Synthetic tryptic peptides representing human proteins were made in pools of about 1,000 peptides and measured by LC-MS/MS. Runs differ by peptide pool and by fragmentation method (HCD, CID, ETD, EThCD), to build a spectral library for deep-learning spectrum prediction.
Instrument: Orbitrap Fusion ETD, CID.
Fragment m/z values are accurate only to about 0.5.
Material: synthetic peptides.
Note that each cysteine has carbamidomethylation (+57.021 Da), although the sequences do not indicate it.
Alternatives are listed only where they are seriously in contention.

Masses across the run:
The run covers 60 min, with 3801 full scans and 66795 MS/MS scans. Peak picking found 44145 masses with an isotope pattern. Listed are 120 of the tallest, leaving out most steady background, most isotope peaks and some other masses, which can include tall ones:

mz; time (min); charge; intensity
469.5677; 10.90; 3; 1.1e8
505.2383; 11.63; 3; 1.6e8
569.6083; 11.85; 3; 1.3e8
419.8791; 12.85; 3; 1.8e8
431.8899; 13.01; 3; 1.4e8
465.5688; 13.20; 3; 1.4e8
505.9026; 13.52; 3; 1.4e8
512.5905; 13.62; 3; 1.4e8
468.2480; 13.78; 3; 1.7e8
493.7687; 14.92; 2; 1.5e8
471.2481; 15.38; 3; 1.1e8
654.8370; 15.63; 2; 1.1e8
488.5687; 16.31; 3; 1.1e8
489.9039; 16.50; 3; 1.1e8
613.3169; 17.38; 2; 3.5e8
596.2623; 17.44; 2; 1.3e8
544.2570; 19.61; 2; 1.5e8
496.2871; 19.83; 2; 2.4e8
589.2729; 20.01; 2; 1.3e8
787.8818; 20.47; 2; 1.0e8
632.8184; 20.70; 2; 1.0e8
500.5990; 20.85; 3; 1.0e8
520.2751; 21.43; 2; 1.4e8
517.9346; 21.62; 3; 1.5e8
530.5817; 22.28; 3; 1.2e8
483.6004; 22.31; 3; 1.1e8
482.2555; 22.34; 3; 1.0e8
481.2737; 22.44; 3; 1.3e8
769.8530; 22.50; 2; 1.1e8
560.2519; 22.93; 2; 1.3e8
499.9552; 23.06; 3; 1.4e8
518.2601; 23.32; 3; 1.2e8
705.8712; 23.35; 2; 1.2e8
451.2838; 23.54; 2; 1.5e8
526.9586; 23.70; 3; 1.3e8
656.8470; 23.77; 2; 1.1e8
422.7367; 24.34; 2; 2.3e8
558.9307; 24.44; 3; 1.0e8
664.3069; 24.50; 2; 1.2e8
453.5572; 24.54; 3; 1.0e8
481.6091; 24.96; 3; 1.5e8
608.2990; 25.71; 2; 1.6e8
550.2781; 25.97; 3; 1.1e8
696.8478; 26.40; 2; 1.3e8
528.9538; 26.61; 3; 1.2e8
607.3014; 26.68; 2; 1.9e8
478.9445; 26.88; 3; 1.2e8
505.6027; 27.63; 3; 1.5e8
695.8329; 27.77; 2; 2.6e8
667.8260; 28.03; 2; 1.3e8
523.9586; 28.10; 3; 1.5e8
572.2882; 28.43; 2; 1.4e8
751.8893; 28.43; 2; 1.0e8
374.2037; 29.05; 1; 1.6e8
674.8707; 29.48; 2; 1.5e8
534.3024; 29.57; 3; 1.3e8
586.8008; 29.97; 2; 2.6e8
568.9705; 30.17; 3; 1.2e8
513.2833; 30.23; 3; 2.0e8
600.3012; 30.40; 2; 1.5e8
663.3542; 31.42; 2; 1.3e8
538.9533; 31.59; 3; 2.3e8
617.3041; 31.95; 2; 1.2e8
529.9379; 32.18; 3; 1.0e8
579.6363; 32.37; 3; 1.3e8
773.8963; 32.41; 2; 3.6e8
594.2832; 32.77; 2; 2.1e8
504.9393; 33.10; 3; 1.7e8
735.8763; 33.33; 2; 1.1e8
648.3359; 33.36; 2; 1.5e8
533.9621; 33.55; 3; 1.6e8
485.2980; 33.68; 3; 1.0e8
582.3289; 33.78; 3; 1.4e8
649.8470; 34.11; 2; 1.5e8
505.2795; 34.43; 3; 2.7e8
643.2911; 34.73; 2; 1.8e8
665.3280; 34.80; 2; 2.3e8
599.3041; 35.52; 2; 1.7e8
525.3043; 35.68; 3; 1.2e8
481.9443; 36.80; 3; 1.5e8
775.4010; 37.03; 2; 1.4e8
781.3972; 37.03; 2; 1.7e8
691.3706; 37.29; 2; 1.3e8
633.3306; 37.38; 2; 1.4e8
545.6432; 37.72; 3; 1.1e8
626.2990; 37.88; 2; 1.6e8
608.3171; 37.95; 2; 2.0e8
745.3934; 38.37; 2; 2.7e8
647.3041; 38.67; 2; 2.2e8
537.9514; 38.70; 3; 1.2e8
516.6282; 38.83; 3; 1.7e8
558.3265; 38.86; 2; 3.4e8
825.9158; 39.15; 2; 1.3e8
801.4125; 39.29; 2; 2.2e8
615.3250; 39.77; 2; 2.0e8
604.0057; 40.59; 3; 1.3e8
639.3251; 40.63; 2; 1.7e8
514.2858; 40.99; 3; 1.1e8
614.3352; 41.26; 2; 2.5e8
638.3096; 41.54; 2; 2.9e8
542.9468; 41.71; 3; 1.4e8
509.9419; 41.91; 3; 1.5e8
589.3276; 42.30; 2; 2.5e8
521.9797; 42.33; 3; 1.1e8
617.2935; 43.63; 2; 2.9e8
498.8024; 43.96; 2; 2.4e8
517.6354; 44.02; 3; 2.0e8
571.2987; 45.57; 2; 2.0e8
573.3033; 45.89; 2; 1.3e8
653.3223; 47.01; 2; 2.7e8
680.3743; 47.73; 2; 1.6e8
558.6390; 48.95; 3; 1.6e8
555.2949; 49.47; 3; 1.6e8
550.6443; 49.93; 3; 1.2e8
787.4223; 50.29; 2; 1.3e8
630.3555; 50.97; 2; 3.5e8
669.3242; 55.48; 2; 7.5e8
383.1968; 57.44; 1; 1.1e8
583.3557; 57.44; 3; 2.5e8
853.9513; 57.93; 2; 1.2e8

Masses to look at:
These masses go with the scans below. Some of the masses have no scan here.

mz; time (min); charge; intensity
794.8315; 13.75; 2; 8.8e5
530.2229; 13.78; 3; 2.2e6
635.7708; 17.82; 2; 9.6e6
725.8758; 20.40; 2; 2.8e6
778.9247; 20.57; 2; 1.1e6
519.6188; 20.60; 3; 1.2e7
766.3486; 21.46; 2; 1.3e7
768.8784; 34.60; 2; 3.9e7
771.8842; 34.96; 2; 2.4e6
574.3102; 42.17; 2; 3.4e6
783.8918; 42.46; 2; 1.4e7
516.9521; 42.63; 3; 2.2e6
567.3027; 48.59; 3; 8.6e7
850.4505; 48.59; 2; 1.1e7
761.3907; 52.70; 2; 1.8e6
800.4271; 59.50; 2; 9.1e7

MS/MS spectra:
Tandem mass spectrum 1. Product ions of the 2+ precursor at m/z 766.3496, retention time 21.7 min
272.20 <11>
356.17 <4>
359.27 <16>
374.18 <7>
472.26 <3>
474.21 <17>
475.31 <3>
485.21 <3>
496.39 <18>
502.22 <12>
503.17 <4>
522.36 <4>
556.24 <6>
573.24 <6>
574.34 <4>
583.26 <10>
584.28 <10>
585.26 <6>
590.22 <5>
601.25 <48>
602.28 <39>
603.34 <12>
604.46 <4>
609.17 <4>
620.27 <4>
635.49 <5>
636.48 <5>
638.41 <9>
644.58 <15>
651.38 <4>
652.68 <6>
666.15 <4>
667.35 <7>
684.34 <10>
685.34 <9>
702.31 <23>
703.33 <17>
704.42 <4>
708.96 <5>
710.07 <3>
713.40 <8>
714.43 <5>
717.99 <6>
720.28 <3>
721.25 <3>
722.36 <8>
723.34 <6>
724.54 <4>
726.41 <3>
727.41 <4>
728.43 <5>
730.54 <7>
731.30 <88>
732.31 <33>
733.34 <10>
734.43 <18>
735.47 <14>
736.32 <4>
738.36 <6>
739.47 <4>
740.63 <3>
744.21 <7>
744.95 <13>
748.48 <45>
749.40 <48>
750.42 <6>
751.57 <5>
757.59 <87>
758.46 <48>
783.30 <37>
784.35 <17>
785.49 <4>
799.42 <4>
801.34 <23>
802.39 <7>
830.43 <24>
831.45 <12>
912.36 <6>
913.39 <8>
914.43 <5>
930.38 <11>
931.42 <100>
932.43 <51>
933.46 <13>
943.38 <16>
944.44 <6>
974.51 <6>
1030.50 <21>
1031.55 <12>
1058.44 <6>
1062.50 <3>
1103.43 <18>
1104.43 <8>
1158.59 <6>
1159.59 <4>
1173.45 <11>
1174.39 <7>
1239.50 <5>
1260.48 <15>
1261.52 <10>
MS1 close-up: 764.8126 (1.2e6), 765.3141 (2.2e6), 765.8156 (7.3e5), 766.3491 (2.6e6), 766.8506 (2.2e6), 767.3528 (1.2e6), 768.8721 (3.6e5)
What each peak is: 272.20 y2 +PR | 359.27 y3 +S | 474.21 y4 +D | 731.30 y6 +EQ | 830.43 y7 +V | 931.42 y8 +T | 1030.50 y9 +V | 1158.59 y10 +Q | 644.58 y11(2+) +E | 374.18 b3 +DEE | 502.22 b4 +Q | 601.25 b5 +V | 702.31 b6 +T | 801.34 b7 +V | 930.38 b8 +E | 1058.44 b9 +Q | 1173.45 b10 +D | 1260.48 b11 +S | 713.40 y6-18 | 356.17 b3-18 | 485.21 b4-17 | 583.26 b5-18 | 684.34 b6-18 | 783.30 b7-18 | 912.36 b8-18 | 573.24 a5 | 584.28 y5-18 or b5-17 | 913.39 b8-17 or y8-18 | 757.59 parent-18(2+) | 475.31 y4+i | 503.17 b4+i | 714.43 y6-18+i | 732.31 y6+i | 802.39 b7+i | 831.45 y7+i | 932.43 y8+i | 1031.55 y9+i | 1159.59 y10+i | 1174.39 b10+i | 1261.52 b11+i
Proposed peptides:
#1 DEEQVTVEQDSPR (prob. 0.99)

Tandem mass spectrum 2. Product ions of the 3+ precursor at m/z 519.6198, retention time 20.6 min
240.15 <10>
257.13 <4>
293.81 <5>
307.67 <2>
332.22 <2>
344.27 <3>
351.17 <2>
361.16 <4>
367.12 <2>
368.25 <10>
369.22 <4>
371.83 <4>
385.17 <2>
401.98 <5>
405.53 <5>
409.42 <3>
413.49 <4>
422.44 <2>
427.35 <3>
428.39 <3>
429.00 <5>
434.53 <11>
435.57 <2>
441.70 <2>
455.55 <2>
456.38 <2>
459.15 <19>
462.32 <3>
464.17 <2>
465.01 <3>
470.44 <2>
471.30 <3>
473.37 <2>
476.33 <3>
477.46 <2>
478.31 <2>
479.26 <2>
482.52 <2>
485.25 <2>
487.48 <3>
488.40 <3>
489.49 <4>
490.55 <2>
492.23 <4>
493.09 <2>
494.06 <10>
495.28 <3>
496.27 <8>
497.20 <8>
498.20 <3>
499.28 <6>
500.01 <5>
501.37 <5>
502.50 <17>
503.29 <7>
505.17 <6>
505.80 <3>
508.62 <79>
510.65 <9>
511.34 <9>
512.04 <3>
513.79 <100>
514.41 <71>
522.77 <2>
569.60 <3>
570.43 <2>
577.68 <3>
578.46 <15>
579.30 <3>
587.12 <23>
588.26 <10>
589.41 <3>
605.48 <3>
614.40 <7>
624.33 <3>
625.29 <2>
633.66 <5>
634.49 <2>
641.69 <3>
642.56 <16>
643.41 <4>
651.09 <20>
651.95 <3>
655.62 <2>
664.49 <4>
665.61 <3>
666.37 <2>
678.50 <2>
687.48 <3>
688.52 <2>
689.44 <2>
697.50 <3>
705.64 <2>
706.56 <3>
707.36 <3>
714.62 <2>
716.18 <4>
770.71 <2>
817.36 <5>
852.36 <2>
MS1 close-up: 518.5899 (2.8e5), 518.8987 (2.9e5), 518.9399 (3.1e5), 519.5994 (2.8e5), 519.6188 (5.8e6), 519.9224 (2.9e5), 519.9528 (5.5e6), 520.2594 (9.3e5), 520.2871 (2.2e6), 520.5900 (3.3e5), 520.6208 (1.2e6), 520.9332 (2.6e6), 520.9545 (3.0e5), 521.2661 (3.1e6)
What each peak is: 361.16 y3 +LTK | 687.48 y6 +VVK | 459.15 y8(2+) +ND | 587.12 y10(2+) +QQ | 651.09 y11(2+) +Q | 434.53 y11(3+) | 257.13 b2 +QQ | 385.17 b3 +Q | 240.15 b2-17 | 368.25 b3-17 | 513.79 parent-18(3+)
Proposed peptides:
#1 QQQQQNDVVKLTK (prob. 0.99)

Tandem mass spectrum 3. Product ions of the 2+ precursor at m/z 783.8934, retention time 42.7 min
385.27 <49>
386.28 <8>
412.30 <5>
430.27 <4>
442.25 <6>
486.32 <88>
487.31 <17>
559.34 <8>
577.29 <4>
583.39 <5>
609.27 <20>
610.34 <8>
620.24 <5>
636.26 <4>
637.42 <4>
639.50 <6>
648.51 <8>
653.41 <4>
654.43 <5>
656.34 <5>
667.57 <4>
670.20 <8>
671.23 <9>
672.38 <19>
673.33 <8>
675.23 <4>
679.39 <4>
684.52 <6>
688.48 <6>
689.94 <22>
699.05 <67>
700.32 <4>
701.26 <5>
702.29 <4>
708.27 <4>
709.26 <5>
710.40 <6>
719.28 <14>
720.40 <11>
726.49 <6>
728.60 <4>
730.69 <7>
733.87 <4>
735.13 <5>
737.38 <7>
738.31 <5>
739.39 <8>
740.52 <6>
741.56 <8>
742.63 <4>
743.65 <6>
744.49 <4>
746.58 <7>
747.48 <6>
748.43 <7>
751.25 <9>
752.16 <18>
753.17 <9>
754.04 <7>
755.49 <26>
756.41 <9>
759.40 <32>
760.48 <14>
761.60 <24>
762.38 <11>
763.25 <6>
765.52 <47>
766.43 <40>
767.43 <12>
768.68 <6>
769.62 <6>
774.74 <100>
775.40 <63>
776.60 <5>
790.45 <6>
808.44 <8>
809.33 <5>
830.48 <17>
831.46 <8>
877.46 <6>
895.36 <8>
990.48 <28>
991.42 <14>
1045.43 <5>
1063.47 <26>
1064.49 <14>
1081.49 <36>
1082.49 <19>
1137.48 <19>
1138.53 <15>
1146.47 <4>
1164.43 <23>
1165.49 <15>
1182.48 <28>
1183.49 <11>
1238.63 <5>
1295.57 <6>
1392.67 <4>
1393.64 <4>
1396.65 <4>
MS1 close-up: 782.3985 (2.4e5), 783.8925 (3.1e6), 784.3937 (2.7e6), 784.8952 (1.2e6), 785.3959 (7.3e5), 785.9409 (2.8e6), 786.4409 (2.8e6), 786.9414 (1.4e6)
What each peak is: 385.27 y3 +PLR | 486.32 y4 +T | 672.38 y5 +W | 759.40 y6 +S | 830.48 y7 +A | 990.48 y8 +C | 1137.48 y9 +F | 1238.63 y10 +T | 1295.57 y11 +G | 1396.65 y12 +T | 699.05 y12(2+) | 430.27 b5 | 577.29 b6 +F | 737.38 b7 +C | 808.44 b8 +A | 895.36 b9 +S | 1081.49 b10 +W | 1182.48 b11 +T | 1392.67 b13 +PL | 654.43 y5-18 | 689.94 y12-18(2+) | 412.30 b5-18 | 559.34 b6-18 | 719.28 b7-18 | 790.45 b8-18 | 877.46 b9-18 | 1063.47 b10-18 | 1164.43 b11-18 | 774.74 parent-18(2+) | 386.28 y3+i | 487.31 y4+i | 673.33 y5+i | 760.48 y6+i | 809.33 b8+i | 831.46 y7+i | 991.42 y8+i | 1064.49 b10-18+i | 1082.49 b10+i | 1138.53 y9+i | 1165.49 b11-18+i | 1183.49 b11+i | 1393.64 b13+i
Proposed peptides:
#1 AVTGTFCASWTPLR (prob. 0.99)

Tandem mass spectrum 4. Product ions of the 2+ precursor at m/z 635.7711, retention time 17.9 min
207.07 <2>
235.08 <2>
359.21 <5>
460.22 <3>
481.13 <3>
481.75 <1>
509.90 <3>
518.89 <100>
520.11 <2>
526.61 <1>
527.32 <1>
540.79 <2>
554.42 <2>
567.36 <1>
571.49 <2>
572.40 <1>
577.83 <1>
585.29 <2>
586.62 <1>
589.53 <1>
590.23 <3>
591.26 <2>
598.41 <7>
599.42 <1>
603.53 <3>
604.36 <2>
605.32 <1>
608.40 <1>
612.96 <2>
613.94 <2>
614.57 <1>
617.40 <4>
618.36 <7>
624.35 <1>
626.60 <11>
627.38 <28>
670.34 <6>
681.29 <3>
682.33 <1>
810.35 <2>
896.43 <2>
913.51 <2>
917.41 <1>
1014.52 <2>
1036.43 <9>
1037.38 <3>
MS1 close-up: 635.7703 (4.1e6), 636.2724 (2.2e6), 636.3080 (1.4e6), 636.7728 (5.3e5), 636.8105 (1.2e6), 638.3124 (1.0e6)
What each peak is: 681.29 y6 | 810.35 y7 +E | 1036.43 y9 +PE | 518.89 y9(2+) | 590.23 b5 | 917.41 b8 +GNR | 540.79 b9(2+) +Y | 598.41 b10(2+) +D | 509.90 y9-18(2+) | 626.60 parent-18(2+) | 682.33 y6+i | 1037.38 y9+i
Proposed peptides:
#1 YAPEEGNRYDG (prob. 0.99)

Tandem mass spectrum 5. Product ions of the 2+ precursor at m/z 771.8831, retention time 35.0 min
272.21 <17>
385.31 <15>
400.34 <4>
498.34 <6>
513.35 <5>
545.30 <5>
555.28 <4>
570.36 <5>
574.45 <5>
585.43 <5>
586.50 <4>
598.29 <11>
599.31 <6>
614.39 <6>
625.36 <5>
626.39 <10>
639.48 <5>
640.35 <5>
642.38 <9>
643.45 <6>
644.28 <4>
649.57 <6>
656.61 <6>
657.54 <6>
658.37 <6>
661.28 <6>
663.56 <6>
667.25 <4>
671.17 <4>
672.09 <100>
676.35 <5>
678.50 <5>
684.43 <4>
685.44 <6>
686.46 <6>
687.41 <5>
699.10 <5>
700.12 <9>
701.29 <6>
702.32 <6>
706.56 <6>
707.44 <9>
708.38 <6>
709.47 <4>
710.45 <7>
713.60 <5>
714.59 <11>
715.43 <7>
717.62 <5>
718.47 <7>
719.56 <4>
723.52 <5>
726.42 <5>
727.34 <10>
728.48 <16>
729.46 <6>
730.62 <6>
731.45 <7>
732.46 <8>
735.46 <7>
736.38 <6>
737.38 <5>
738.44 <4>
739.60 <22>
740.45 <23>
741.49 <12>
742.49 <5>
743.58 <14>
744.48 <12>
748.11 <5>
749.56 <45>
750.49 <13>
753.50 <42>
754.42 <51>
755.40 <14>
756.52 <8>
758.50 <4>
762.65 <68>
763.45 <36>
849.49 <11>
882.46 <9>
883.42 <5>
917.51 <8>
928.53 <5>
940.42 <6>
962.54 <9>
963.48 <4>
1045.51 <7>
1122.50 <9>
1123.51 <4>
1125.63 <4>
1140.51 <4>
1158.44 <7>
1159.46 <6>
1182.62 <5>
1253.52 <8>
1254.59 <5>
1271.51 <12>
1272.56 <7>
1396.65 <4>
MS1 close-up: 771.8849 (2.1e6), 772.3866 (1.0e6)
What each peak is: 272.21 y2 +PR | 385.31 y3 +L | 585.43 y5 +SL | 642.38 y6 +G | 917.51 y8 +M(+15.99)Q | 672.09 y12(2+) | 707.44 y13(2+) +A | 626.39 b6 | 1158.44 b11 | 1271.51 b12 +L | 625.36 y6-17 | 753.50 y7-17 | 940.42 b9-18 | 1140.51 b11-18 | 1253.52 b12-18 | 598.29 a6 | 762.65 parent-18(2+) | 1159.46 b11+i | 1272.56 b12+i
Proposed peptides:
#1 EAPEAQM(+15.99)QGSLLPR (prob. 0.99)

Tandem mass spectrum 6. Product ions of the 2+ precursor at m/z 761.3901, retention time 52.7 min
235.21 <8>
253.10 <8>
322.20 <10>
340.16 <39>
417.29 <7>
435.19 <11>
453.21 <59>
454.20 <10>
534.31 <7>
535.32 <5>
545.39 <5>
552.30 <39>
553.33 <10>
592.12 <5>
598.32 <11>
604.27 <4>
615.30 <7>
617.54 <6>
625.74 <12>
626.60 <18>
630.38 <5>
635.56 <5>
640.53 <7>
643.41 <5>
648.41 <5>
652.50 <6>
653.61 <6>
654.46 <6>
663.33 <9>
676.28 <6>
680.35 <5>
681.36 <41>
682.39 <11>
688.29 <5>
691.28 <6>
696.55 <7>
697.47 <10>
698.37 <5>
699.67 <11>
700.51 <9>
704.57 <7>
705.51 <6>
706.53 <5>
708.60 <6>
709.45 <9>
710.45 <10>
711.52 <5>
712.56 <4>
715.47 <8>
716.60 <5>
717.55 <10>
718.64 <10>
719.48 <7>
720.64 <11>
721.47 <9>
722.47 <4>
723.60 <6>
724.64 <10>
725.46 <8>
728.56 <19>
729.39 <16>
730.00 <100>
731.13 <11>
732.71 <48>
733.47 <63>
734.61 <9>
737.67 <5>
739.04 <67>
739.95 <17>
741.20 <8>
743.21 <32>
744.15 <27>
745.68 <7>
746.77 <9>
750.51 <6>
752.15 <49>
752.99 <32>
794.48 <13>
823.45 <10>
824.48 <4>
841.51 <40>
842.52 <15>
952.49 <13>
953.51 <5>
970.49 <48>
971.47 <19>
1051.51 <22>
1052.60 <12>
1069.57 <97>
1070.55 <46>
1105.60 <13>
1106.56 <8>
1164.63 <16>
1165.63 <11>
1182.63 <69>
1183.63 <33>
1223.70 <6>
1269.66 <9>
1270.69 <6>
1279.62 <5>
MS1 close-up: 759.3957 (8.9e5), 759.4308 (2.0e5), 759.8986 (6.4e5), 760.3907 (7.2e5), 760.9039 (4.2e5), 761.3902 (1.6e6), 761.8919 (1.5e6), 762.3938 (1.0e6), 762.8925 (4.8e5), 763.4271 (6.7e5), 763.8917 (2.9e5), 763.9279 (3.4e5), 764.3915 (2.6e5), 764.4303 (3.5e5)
What each peak is: 253.10 y2 +M(+15.99)S | 340.16 y3 +S | 453.21 y4 +L | 552.30 y5 +V | 681.36 y6 +E | 794.48 y7 +L | 1279.62 y11 | 640.53 y11(2+) | 615.30 b5 | 728.56 b6 +I | 841.51 b7 +L | 970.49 b8 +E | 1069.57 b9 +V | 1182.63 b10 +L | 1269.66 b11 +S | 322.20 y3-18 | 435.19 y4-18 | 534.31 y5-18 | 663.33 y6-18 | 598.32 b5-17 | 710.45 b6-18 | 823.45 b7-18 | 952.49 b8-18 | 1051.51 b9-18 | 1164.63 b10-18 | 752.15 parent-18(2+) | 454.20 y4+i | 553.33 y5+i | 682.39 y6+i | 842.52 b7+i | 971.47 b8+i | 1070.55 b9+i | 1183.63 b10+i | 1270.69 b11+i
Proposed peptides:
#1 EIEDKILEVLSM(+15.99)S (prob. 0.99)

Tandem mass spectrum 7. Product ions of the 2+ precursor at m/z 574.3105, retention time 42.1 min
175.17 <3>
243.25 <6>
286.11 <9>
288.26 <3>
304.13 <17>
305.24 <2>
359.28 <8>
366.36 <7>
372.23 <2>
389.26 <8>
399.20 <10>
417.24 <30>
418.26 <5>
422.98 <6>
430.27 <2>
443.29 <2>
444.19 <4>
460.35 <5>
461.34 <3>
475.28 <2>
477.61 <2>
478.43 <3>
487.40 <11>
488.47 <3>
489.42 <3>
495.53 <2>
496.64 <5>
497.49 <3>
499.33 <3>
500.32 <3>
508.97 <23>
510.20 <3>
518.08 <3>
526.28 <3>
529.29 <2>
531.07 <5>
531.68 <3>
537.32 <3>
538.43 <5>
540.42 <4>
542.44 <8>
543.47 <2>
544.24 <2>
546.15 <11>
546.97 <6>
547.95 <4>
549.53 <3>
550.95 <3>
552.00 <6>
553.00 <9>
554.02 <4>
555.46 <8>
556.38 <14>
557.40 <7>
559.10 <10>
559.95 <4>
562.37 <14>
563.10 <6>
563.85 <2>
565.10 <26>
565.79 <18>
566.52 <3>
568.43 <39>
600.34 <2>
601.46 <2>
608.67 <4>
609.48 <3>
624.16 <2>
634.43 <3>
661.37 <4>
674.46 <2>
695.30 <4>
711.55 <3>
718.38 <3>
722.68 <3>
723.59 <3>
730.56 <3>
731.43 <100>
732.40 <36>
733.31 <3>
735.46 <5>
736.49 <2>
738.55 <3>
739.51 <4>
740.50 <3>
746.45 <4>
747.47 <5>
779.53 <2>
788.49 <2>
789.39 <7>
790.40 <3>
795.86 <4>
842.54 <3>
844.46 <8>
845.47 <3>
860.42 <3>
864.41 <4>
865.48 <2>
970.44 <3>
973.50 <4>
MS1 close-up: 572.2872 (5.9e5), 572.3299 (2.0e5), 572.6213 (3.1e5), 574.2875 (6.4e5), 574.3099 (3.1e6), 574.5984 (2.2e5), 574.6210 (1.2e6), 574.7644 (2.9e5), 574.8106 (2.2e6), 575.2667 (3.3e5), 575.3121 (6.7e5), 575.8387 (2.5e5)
What each peak is: 288.26 y2 +RL | 359.28 y3 +A | 430.27 y4 +A | 634.43 y6 +FG | 731.43 y7 +P | 844.46 y8 +L | 973.50 y9 +E | 175.17 b2 +SS | 304.13 b3 +E | 417.24 b4 +L | 661.37 b6 +PF | 718.38 b7 +G | 789.39 b8 +A | 860.42 b9 +A | 508.97 b10(2+) +R | 286.11 b3-18 | 399.20 b4-18 | 389.26 a4 | 487.40 y5 or y9(2+) | 565.10 parent-18(2+) | 418.26 b4+i | 732.40 y7+i | 790.40 b8+i | 845.47 y8+i
Proposed peptides:
#1 SSELPFGAARL (prob. 0.99)

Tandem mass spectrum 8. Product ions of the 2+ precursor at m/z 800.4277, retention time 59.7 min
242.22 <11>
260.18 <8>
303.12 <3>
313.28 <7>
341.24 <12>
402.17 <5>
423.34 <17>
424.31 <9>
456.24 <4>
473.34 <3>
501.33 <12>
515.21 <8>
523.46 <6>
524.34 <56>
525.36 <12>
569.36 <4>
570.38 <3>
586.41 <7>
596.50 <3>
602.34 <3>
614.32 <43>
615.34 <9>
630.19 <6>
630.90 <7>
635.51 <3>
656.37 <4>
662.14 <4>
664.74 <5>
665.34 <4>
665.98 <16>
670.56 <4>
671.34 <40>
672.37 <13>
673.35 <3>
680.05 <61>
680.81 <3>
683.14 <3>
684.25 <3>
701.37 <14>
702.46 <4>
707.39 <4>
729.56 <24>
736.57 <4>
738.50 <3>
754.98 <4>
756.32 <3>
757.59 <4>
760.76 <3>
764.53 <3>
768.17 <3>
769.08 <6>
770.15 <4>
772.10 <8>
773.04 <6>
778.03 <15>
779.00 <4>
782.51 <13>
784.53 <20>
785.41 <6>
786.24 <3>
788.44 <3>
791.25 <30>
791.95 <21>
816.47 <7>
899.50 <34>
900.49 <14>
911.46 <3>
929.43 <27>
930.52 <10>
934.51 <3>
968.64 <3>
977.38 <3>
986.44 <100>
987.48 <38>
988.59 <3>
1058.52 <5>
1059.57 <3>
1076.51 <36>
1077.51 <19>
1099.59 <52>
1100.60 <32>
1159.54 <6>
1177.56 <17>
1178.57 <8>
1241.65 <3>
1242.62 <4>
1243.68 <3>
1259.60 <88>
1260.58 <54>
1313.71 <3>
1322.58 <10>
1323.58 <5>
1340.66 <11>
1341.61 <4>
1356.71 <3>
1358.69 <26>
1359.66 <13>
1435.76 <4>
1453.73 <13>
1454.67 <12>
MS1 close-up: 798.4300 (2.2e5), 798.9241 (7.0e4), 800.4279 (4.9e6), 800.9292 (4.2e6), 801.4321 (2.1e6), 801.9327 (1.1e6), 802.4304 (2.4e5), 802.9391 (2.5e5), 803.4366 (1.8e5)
What each peak is: 260.18 y2 +LK | 423.34 y3 +Y | 524.34 y4 +T | 671.34 y5 +F | 784.53 y6 +L | 899.50 y7 +D | 986.44 y8 +S | 1099.59 y9 +L | 1259.60 y10 +C | 1358.69 y11 +V | 680.05 y11(2+) | 729.56 y12(2+) +V | 341.24 b4 | 501.33 b5 +C | 614.32 b6 +L | 701.37 b7 +S | 816.47 b8 +D | 929.43 b9 +L | 1076.51 b10 +F | 1177.56 b11 +T | 1340.66 b12 +Y | 1453.73 b13 +L | 1241.65 y10-18 | 1242.62 y10-17 | 911.46 b9-18 | 1058.52 b10-18 | 1159.54 b11-18 | 1322.58 b12-18 | 1435.76 b13-18 | 313.28 a4 | 586.41 a6 | 242.22 b3 or y2-18 | 791.25 parent-18(2+) | 525.36 y4+i | 615.34 b6+i | 672.37 y5+i | 702.46 b7+i | 785.41 y6+i | 900.49 y7+i | 930.52 b9+i | 987.48 y8+i | 1059.57 b10-18+i | 1077.51 b10+i | 1100.60 y9+i | 1178.57 b11+i | 1243.68 y10-17+i | 1260.58 y10+i | 1323.58 b12-18+i | 1359.66 y11+i | 1454.67 b13+i
Proposed peptides:
#1 AAVVCLSDLFTYLK (prob. 0.99)

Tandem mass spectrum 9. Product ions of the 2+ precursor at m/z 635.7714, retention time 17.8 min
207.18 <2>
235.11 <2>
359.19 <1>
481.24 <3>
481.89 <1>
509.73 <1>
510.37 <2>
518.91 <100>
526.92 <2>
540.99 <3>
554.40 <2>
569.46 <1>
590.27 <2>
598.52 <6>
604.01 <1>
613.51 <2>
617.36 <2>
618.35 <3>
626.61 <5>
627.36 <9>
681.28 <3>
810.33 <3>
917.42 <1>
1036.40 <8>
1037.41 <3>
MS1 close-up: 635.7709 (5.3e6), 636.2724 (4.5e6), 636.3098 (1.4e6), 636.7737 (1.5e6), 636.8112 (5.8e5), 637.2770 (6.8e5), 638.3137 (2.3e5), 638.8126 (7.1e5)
Same precursor as scan 4 and at about the same time. Recurring here: that scan's b5, b8, b9(2+), b10(2+), y6, y7, y9 and y9(2+).
What each peak is: 681.28 y6 | 810.33 y7 +E | 1036.40 y9 +PE | 518.91 y9(2+) | 235.11 b2 +YA | 590.27 b5 +PEE | 917.42 b8 +GNR | 540.99 b9(2+) +Y | 598.52 b10(2+) +D | 1037.41 y9+i
Proposed peptides:
#1 YAPEEGNRYDG (prob. 0.99)

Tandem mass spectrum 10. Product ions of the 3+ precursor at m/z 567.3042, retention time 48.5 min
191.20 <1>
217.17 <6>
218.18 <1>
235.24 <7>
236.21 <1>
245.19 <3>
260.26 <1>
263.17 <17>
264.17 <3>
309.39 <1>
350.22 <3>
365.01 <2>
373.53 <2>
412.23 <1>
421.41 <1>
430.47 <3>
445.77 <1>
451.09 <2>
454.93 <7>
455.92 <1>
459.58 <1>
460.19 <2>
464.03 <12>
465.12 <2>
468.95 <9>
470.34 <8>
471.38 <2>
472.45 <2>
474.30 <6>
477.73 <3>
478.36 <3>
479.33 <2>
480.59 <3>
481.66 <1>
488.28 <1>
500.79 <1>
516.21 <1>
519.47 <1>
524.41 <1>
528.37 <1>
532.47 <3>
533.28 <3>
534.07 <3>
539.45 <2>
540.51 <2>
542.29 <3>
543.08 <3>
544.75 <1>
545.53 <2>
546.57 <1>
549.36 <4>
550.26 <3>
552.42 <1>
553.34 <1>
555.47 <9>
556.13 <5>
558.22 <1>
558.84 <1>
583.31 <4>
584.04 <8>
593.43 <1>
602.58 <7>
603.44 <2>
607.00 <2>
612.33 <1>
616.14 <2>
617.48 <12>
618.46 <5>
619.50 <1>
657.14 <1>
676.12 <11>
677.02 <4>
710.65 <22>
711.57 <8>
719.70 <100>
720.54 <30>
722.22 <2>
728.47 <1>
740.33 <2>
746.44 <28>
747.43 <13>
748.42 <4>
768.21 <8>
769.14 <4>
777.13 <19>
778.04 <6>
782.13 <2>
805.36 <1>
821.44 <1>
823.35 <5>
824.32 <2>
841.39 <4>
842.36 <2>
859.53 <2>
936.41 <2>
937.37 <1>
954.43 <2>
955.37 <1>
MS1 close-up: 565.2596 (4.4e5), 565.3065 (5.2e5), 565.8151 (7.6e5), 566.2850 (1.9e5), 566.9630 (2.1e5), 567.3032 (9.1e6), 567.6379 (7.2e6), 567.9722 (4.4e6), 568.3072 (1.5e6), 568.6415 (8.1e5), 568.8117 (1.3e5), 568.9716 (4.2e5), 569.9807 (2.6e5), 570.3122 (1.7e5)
What each peak is: 470.34 y4 | 617.48 y5 +F | 746.44 y6 +E | 859.53 y7 +I | 430.47 y7(2+) | 602.58 y10(2+) +DKT | 676.12 y11(2+) +F | 719.70 y12(2+) +S | 777.13 y13(2+) +D | 263.17 b2 +FD | 350.22 b3 +S | 841.39 b7 | 477.73 b8(2+) +I | 542.29 b9(2+) +E | 710.65 y12-18(2+) | 245.19 b2-18 | 468.95 b8-18(2+) | 471.38 y4+i | 618.46 y5+i | 747.43 y6+i | 842.36 b7+i
Proposed peptides:
#1 FDSFDKTIEFPILK (prob. 0.99)

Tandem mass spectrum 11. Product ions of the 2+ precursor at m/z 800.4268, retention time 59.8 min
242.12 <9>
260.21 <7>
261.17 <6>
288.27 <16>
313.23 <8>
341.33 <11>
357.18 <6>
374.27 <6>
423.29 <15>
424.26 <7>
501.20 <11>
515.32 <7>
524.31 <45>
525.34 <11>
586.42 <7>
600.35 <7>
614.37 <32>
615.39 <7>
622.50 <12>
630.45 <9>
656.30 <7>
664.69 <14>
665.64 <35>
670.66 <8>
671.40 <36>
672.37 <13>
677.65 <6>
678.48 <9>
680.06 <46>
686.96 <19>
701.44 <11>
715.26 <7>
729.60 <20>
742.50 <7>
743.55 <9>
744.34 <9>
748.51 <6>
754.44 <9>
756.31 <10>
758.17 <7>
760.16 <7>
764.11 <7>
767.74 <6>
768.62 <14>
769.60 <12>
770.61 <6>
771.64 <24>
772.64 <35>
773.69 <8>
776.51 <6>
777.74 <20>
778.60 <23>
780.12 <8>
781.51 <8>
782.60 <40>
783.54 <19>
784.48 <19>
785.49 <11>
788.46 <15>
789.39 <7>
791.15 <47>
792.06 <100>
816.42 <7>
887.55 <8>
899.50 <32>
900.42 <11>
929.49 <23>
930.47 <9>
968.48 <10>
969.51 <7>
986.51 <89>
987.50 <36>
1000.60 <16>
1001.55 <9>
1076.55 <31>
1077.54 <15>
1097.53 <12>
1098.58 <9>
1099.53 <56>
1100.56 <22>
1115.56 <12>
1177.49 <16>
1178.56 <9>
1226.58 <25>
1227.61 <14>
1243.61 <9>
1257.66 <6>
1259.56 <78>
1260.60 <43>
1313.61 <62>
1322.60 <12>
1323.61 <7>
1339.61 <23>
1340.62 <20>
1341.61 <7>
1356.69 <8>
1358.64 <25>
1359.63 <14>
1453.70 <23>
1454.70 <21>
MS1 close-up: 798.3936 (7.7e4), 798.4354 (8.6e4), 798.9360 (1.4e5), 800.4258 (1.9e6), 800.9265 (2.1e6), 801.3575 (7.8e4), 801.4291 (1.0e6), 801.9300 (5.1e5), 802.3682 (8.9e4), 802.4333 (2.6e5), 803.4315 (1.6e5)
The same precursor as scan 8 and at about the same time. Shared peaks include scan 8's y6, y7, y8, y9, y10, y11, y11(2+) and y12(2+).
What each peak is: 260.21 y2 +LK | 423.29 y3 +Y | 524.31 y4 +T | 671.40 y5 +F | 784.48 y6 +L | 899.50 y7 +D | 986.51 y8 +S | 1099.53 y9 +L | 1259.56 y10 +C | 630.45 y10(2+) | 1358.64 y11 +V | 680.06 y11(2+) | 729.60 y12(2+) +V | 242.12 b3 +AAV | 341.33 b4 +V | 501.20 b5 +C | 614.37 b6 +L | 701.44 b7 +S | 816.42 b8 +D | 929.49 b9 +L | 1076.55 b10 +F | 1177.49 b11 +T | 1453.70 b13 +YL | 968.48 y8-18 | 1322.60 b12-18 | 313.23 a4 | 586.42 a6 | 791.15 parent-18(2+) | 525.34 y4+i | 615.39 b6+i | 672.37 y5+i | 785.49 y6+i | 900.42 y7+i | 930.47 b9+i | 987.50 y8+i | 1077.54 b10+i | 1100.56 y9+i | 1178.56 b11+i | 1260.60 y10+i | 1323.61 b12-18+i | 1359.63 y11+i | 1454.70 b13+i
Proposed peptides:
#1 AAVVCLSDLFTYLK (prob. 0.99)

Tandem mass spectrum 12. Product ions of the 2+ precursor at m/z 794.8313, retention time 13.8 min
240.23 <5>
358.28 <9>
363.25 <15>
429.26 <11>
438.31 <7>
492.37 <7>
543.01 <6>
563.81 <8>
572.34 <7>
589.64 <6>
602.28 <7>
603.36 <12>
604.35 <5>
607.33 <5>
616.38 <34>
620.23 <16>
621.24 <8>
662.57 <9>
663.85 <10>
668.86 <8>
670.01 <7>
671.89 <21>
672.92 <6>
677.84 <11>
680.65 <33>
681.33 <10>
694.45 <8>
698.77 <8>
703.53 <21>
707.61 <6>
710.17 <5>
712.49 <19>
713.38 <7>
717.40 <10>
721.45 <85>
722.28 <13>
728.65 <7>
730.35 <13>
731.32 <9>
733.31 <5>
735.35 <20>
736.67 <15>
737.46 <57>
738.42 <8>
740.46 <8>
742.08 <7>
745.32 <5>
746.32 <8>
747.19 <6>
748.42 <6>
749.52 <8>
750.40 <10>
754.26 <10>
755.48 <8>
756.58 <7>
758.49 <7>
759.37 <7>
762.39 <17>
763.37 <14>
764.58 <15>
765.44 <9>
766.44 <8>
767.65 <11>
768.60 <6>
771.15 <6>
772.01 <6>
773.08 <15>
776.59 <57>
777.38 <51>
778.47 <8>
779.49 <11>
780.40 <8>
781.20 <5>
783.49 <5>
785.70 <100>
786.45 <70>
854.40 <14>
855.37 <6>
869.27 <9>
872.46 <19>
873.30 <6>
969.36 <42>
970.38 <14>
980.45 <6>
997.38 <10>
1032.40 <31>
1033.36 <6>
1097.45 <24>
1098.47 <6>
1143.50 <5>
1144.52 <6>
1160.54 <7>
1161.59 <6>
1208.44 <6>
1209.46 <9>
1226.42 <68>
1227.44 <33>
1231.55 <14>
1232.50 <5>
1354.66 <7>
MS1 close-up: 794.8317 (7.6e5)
What each peak is: 363.25 y3 +KSE | 492.37 y4 +E | 620.23 y5 +Q | 735.35 y6 +D | 872.46 y7 +H | 1032.40 y8 +C | 1160.54 y9 +Q | 1231.55 y10 +A | 616.38 y10(2+) | 680.65 y11(2+) +E | 737.46 y12(2+) +L | 358.28 b3 +DLE | 429.26 b4 +A | 854.40 b7 +QCH | 969.36 b8 +D | 1097.45 b9 +Q | 1226.42 b10 +E | 1354.66 b11 +K | 677.84 b11(2+) | 721.45 b12(2+) +S | 602.28 y5-18 | 603.36 y5-17 | 1143.50 y9-17 | 671.89 y11-18(2+) | 1208.44 b10-18 | 1209.46 b10-17 | 717.40 b6 or y6-18 | 785.70 parent-18(2+) | 604.35 y5-17+i | 621.24 y5+i | 873.30 y7+i | 970.38 b8+i | 1033.36 y8+i | 1098.47 b9+i | 1161.59 y9+i | 1227.44 b10+i | 1232.50 y10+i
Proposed peptides:
#1 DLEAQCHDQEKSE (prob. 0.99)

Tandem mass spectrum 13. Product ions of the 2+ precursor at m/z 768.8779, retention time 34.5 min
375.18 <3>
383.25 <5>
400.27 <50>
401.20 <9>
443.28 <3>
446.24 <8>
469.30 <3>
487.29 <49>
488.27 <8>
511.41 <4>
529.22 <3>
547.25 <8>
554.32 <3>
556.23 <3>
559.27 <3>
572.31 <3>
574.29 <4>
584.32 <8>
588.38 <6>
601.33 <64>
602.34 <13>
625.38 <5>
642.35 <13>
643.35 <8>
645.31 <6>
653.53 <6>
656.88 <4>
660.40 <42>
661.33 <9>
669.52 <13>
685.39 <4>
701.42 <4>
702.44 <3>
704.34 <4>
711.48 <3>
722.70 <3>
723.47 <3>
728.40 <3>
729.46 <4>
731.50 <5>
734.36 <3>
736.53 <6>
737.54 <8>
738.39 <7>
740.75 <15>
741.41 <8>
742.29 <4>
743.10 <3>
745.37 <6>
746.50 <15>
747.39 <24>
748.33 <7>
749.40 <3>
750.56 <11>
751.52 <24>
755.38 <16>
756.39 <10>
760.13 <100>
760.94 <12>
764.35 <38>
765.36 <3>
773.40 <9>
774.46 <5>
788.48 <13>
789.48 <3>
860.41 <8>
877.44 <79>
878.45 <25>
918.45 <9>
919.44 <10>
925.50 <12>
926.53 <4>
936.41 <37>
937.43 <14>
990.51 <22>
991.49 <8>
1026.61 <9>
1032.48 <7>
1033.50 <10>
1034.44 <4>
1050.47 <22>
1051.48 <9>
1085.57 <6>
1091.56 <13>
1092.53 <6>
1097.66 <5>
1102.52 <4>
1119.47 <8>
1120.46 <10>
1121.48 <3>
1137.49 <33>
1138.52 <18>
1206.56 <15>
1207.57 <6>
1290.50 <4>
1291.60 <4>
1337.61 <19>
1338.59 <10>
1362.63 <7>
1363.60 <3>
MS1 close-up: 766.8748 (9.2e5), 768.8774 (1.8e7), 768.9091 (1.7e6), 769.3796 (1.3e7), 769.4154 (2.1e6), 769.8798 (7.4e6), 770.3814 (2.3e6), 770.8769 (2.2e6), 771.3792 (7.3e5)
What each peak is: 400.27 y4 | 487.29 y5 +S | 601.33 y6 +N | 764.35 y7 +Y | 877.44 y8 +L | 990.51 y9 +L | 1091.56 y10 +T | 1206.56 y11 +D | 1337.61 y12 +M | 669.52 y12(2+) | 446.24 b4 | 547.25 b5 +T | 660.40 b6 +L | 773.40 b7 +L | 936.41 b8 +Y | 1050.47 b9 +N | 1137.49 b10 +S | 1291.60 b12 +PG | 1362.63 b13 +A | 469.30 y5-18 | 584.32 y6-17 | 860.41 y8-17 | 529.22 b5-18 | 642.35 b6-18 | 755.38 b7-18 | 918.45 b8-18 | 919.44 b8-17 | 1032.48 b9-18 | 1033.50 b9-17 | 1119.47 b10-18 | 1120.46 b10-17 | 745.37 a7 | 760.13 parent-18(2+) | 401.20 y4+i | 488.27 y5+i | 602.34 y6+i | 661.33 b6+i | 756.39 b7-18+i | 765.36 y7+i | 774.46 b7+i | 878.45 y8+i | 937.43 b8+i | 991.49 y9+i | 1034.44 b9-17+i | 1051.48 b9+i | 1092.53 y10+i | 1121.48 b10-17+i | 1138.52 b10+i | 1207.57 y11+i | 1338.59 y12+i | 1363.60 b13+i
Proposed peptides:
#1 AQMDTLLYNSPGAR (prob. 0.99)

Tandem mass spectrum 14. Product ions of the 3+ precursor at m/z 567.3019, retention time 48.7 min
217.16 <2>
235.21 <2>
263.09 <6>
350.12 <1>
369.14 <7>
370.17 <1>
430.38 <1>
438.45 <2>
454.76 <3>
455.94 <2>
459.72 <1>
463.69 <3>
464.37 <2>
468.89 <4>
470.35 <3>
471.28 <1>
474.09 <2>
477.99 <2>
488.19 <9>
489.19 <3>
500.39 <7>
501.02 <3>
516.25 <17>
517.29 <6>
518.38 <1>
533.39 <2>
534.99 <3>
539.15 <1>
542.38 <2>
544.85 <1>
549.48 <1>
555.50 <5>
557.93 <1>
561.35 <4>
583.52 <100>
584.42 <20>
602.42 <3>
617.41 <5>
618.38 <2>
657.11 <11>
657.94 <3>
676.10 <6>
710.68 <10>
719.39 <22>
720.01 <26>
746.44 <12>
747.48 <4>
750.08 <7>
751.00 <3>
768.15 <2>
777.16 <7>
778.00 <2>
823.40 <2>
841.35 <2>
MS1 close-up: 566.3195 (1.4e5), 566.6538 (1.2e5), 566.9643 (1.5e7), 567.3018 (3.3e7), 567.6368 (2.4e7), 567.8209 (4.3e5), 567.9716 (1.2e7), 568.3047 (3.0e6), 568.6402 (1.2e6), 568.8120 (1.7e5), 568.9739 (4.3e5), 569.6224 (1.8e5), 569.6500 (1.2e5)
The same precursor as scan 10 and at about the same time. The peaks in common include that scan's b2, b9(2+), y4, y5, y6, y10(2+), y11(2+) and y12(2+).
What each peak is: 470.35 y4 | 617.41 y5 +F | 746.44 y6 +E | 602.42 y10(2+) | 676.10 y11(2+) +F | 719.39 y12(2+) +S | 263.09 b2 +FD | 542.38 b9(2+) | 710.68 y12-18(2+) | 471.28 y4+i | 618.38 y5+i | 747.48 y6+i
Proposed peptides:
#1 FDSFDKTIEFPILK (prob. 0.99)

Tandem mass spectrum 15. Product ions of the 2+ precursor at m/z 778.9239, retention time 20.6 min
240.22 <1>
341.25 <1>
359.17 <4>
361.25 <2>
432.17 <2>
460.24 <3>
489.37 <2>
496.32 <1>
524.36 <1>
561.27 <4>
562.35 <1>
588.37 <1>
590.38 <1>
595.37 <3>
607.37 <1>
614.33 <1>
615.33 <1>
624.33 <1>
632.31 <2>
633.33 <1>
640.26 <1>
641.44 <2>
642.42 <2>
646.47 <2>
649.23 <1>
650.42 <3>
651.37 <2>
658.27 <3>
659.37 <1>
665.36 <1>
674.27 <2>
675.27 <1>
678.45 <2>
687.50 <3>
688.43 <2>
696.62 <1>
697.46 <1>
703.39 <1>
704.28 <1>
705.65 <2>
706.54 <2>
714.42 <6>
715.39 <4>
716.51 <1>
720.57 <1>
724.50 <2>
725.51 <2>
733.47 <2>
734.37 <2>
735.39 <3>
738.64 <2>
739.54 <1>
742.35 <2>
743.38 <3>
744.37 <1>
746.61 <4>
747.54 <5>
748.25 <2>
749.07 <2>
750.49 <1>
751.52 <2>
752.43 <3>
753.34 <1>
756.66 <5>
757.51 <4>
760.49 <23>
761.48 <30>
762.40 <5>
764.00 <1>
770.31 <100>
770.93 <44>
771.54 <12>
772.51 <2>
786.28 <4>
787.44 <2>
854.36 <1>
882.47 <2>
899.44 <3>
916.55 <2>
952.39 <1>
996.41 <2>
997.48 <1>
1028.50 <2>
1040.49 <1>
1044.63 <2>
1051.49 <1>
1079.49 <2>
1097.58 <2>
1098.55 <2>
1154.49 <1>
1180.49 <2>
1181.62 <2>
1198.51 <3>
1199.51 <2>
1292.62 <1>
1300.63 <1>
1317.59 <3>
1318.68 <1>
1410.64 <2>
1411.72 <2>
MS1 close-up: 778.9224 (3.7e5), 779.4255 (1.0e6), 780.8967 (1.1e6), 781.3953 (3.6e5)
What each peak is: 687.50 y6 | 641.44 b5 | 899.44 y8-17 | 770.31 parent-18(2+)
Proposed peptides:
#1 QQQQQNDVVKLTK (prob. 0.99)

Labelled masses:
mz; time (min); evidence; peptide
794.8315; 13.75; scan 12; DLEAQCHDQEKSE
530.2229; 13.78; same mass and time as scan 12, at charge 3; DLEAQCHDQEKSE
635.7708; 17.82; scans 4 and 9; YAPEEGNRYDG
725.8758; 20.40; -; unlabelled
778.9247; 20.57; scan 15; QQQQQNDVVKLTK
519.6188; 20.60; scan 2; QQQQQNDVVKLTK
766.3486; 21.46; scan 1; DEEQVTVEQDSPR
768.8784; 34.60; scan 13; AQMDTLLYNSPGAR
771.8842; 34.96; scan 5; EAPEAQM(+15.99)QGSLLPR
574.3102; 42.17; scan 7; SSELPFGAARL
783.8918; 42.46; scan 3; AVTGTFCASWTPLR
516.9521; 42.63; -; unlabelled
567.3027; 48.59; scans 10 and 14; FDSFDKTIEFPILK
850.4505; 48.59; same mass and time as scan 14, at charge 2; FDSFDKTIEFPILK
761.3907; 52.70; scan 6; EIEDKILEVLSM(+15.99)S
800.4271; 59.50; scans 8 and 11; AAVVCLSDLFTYLK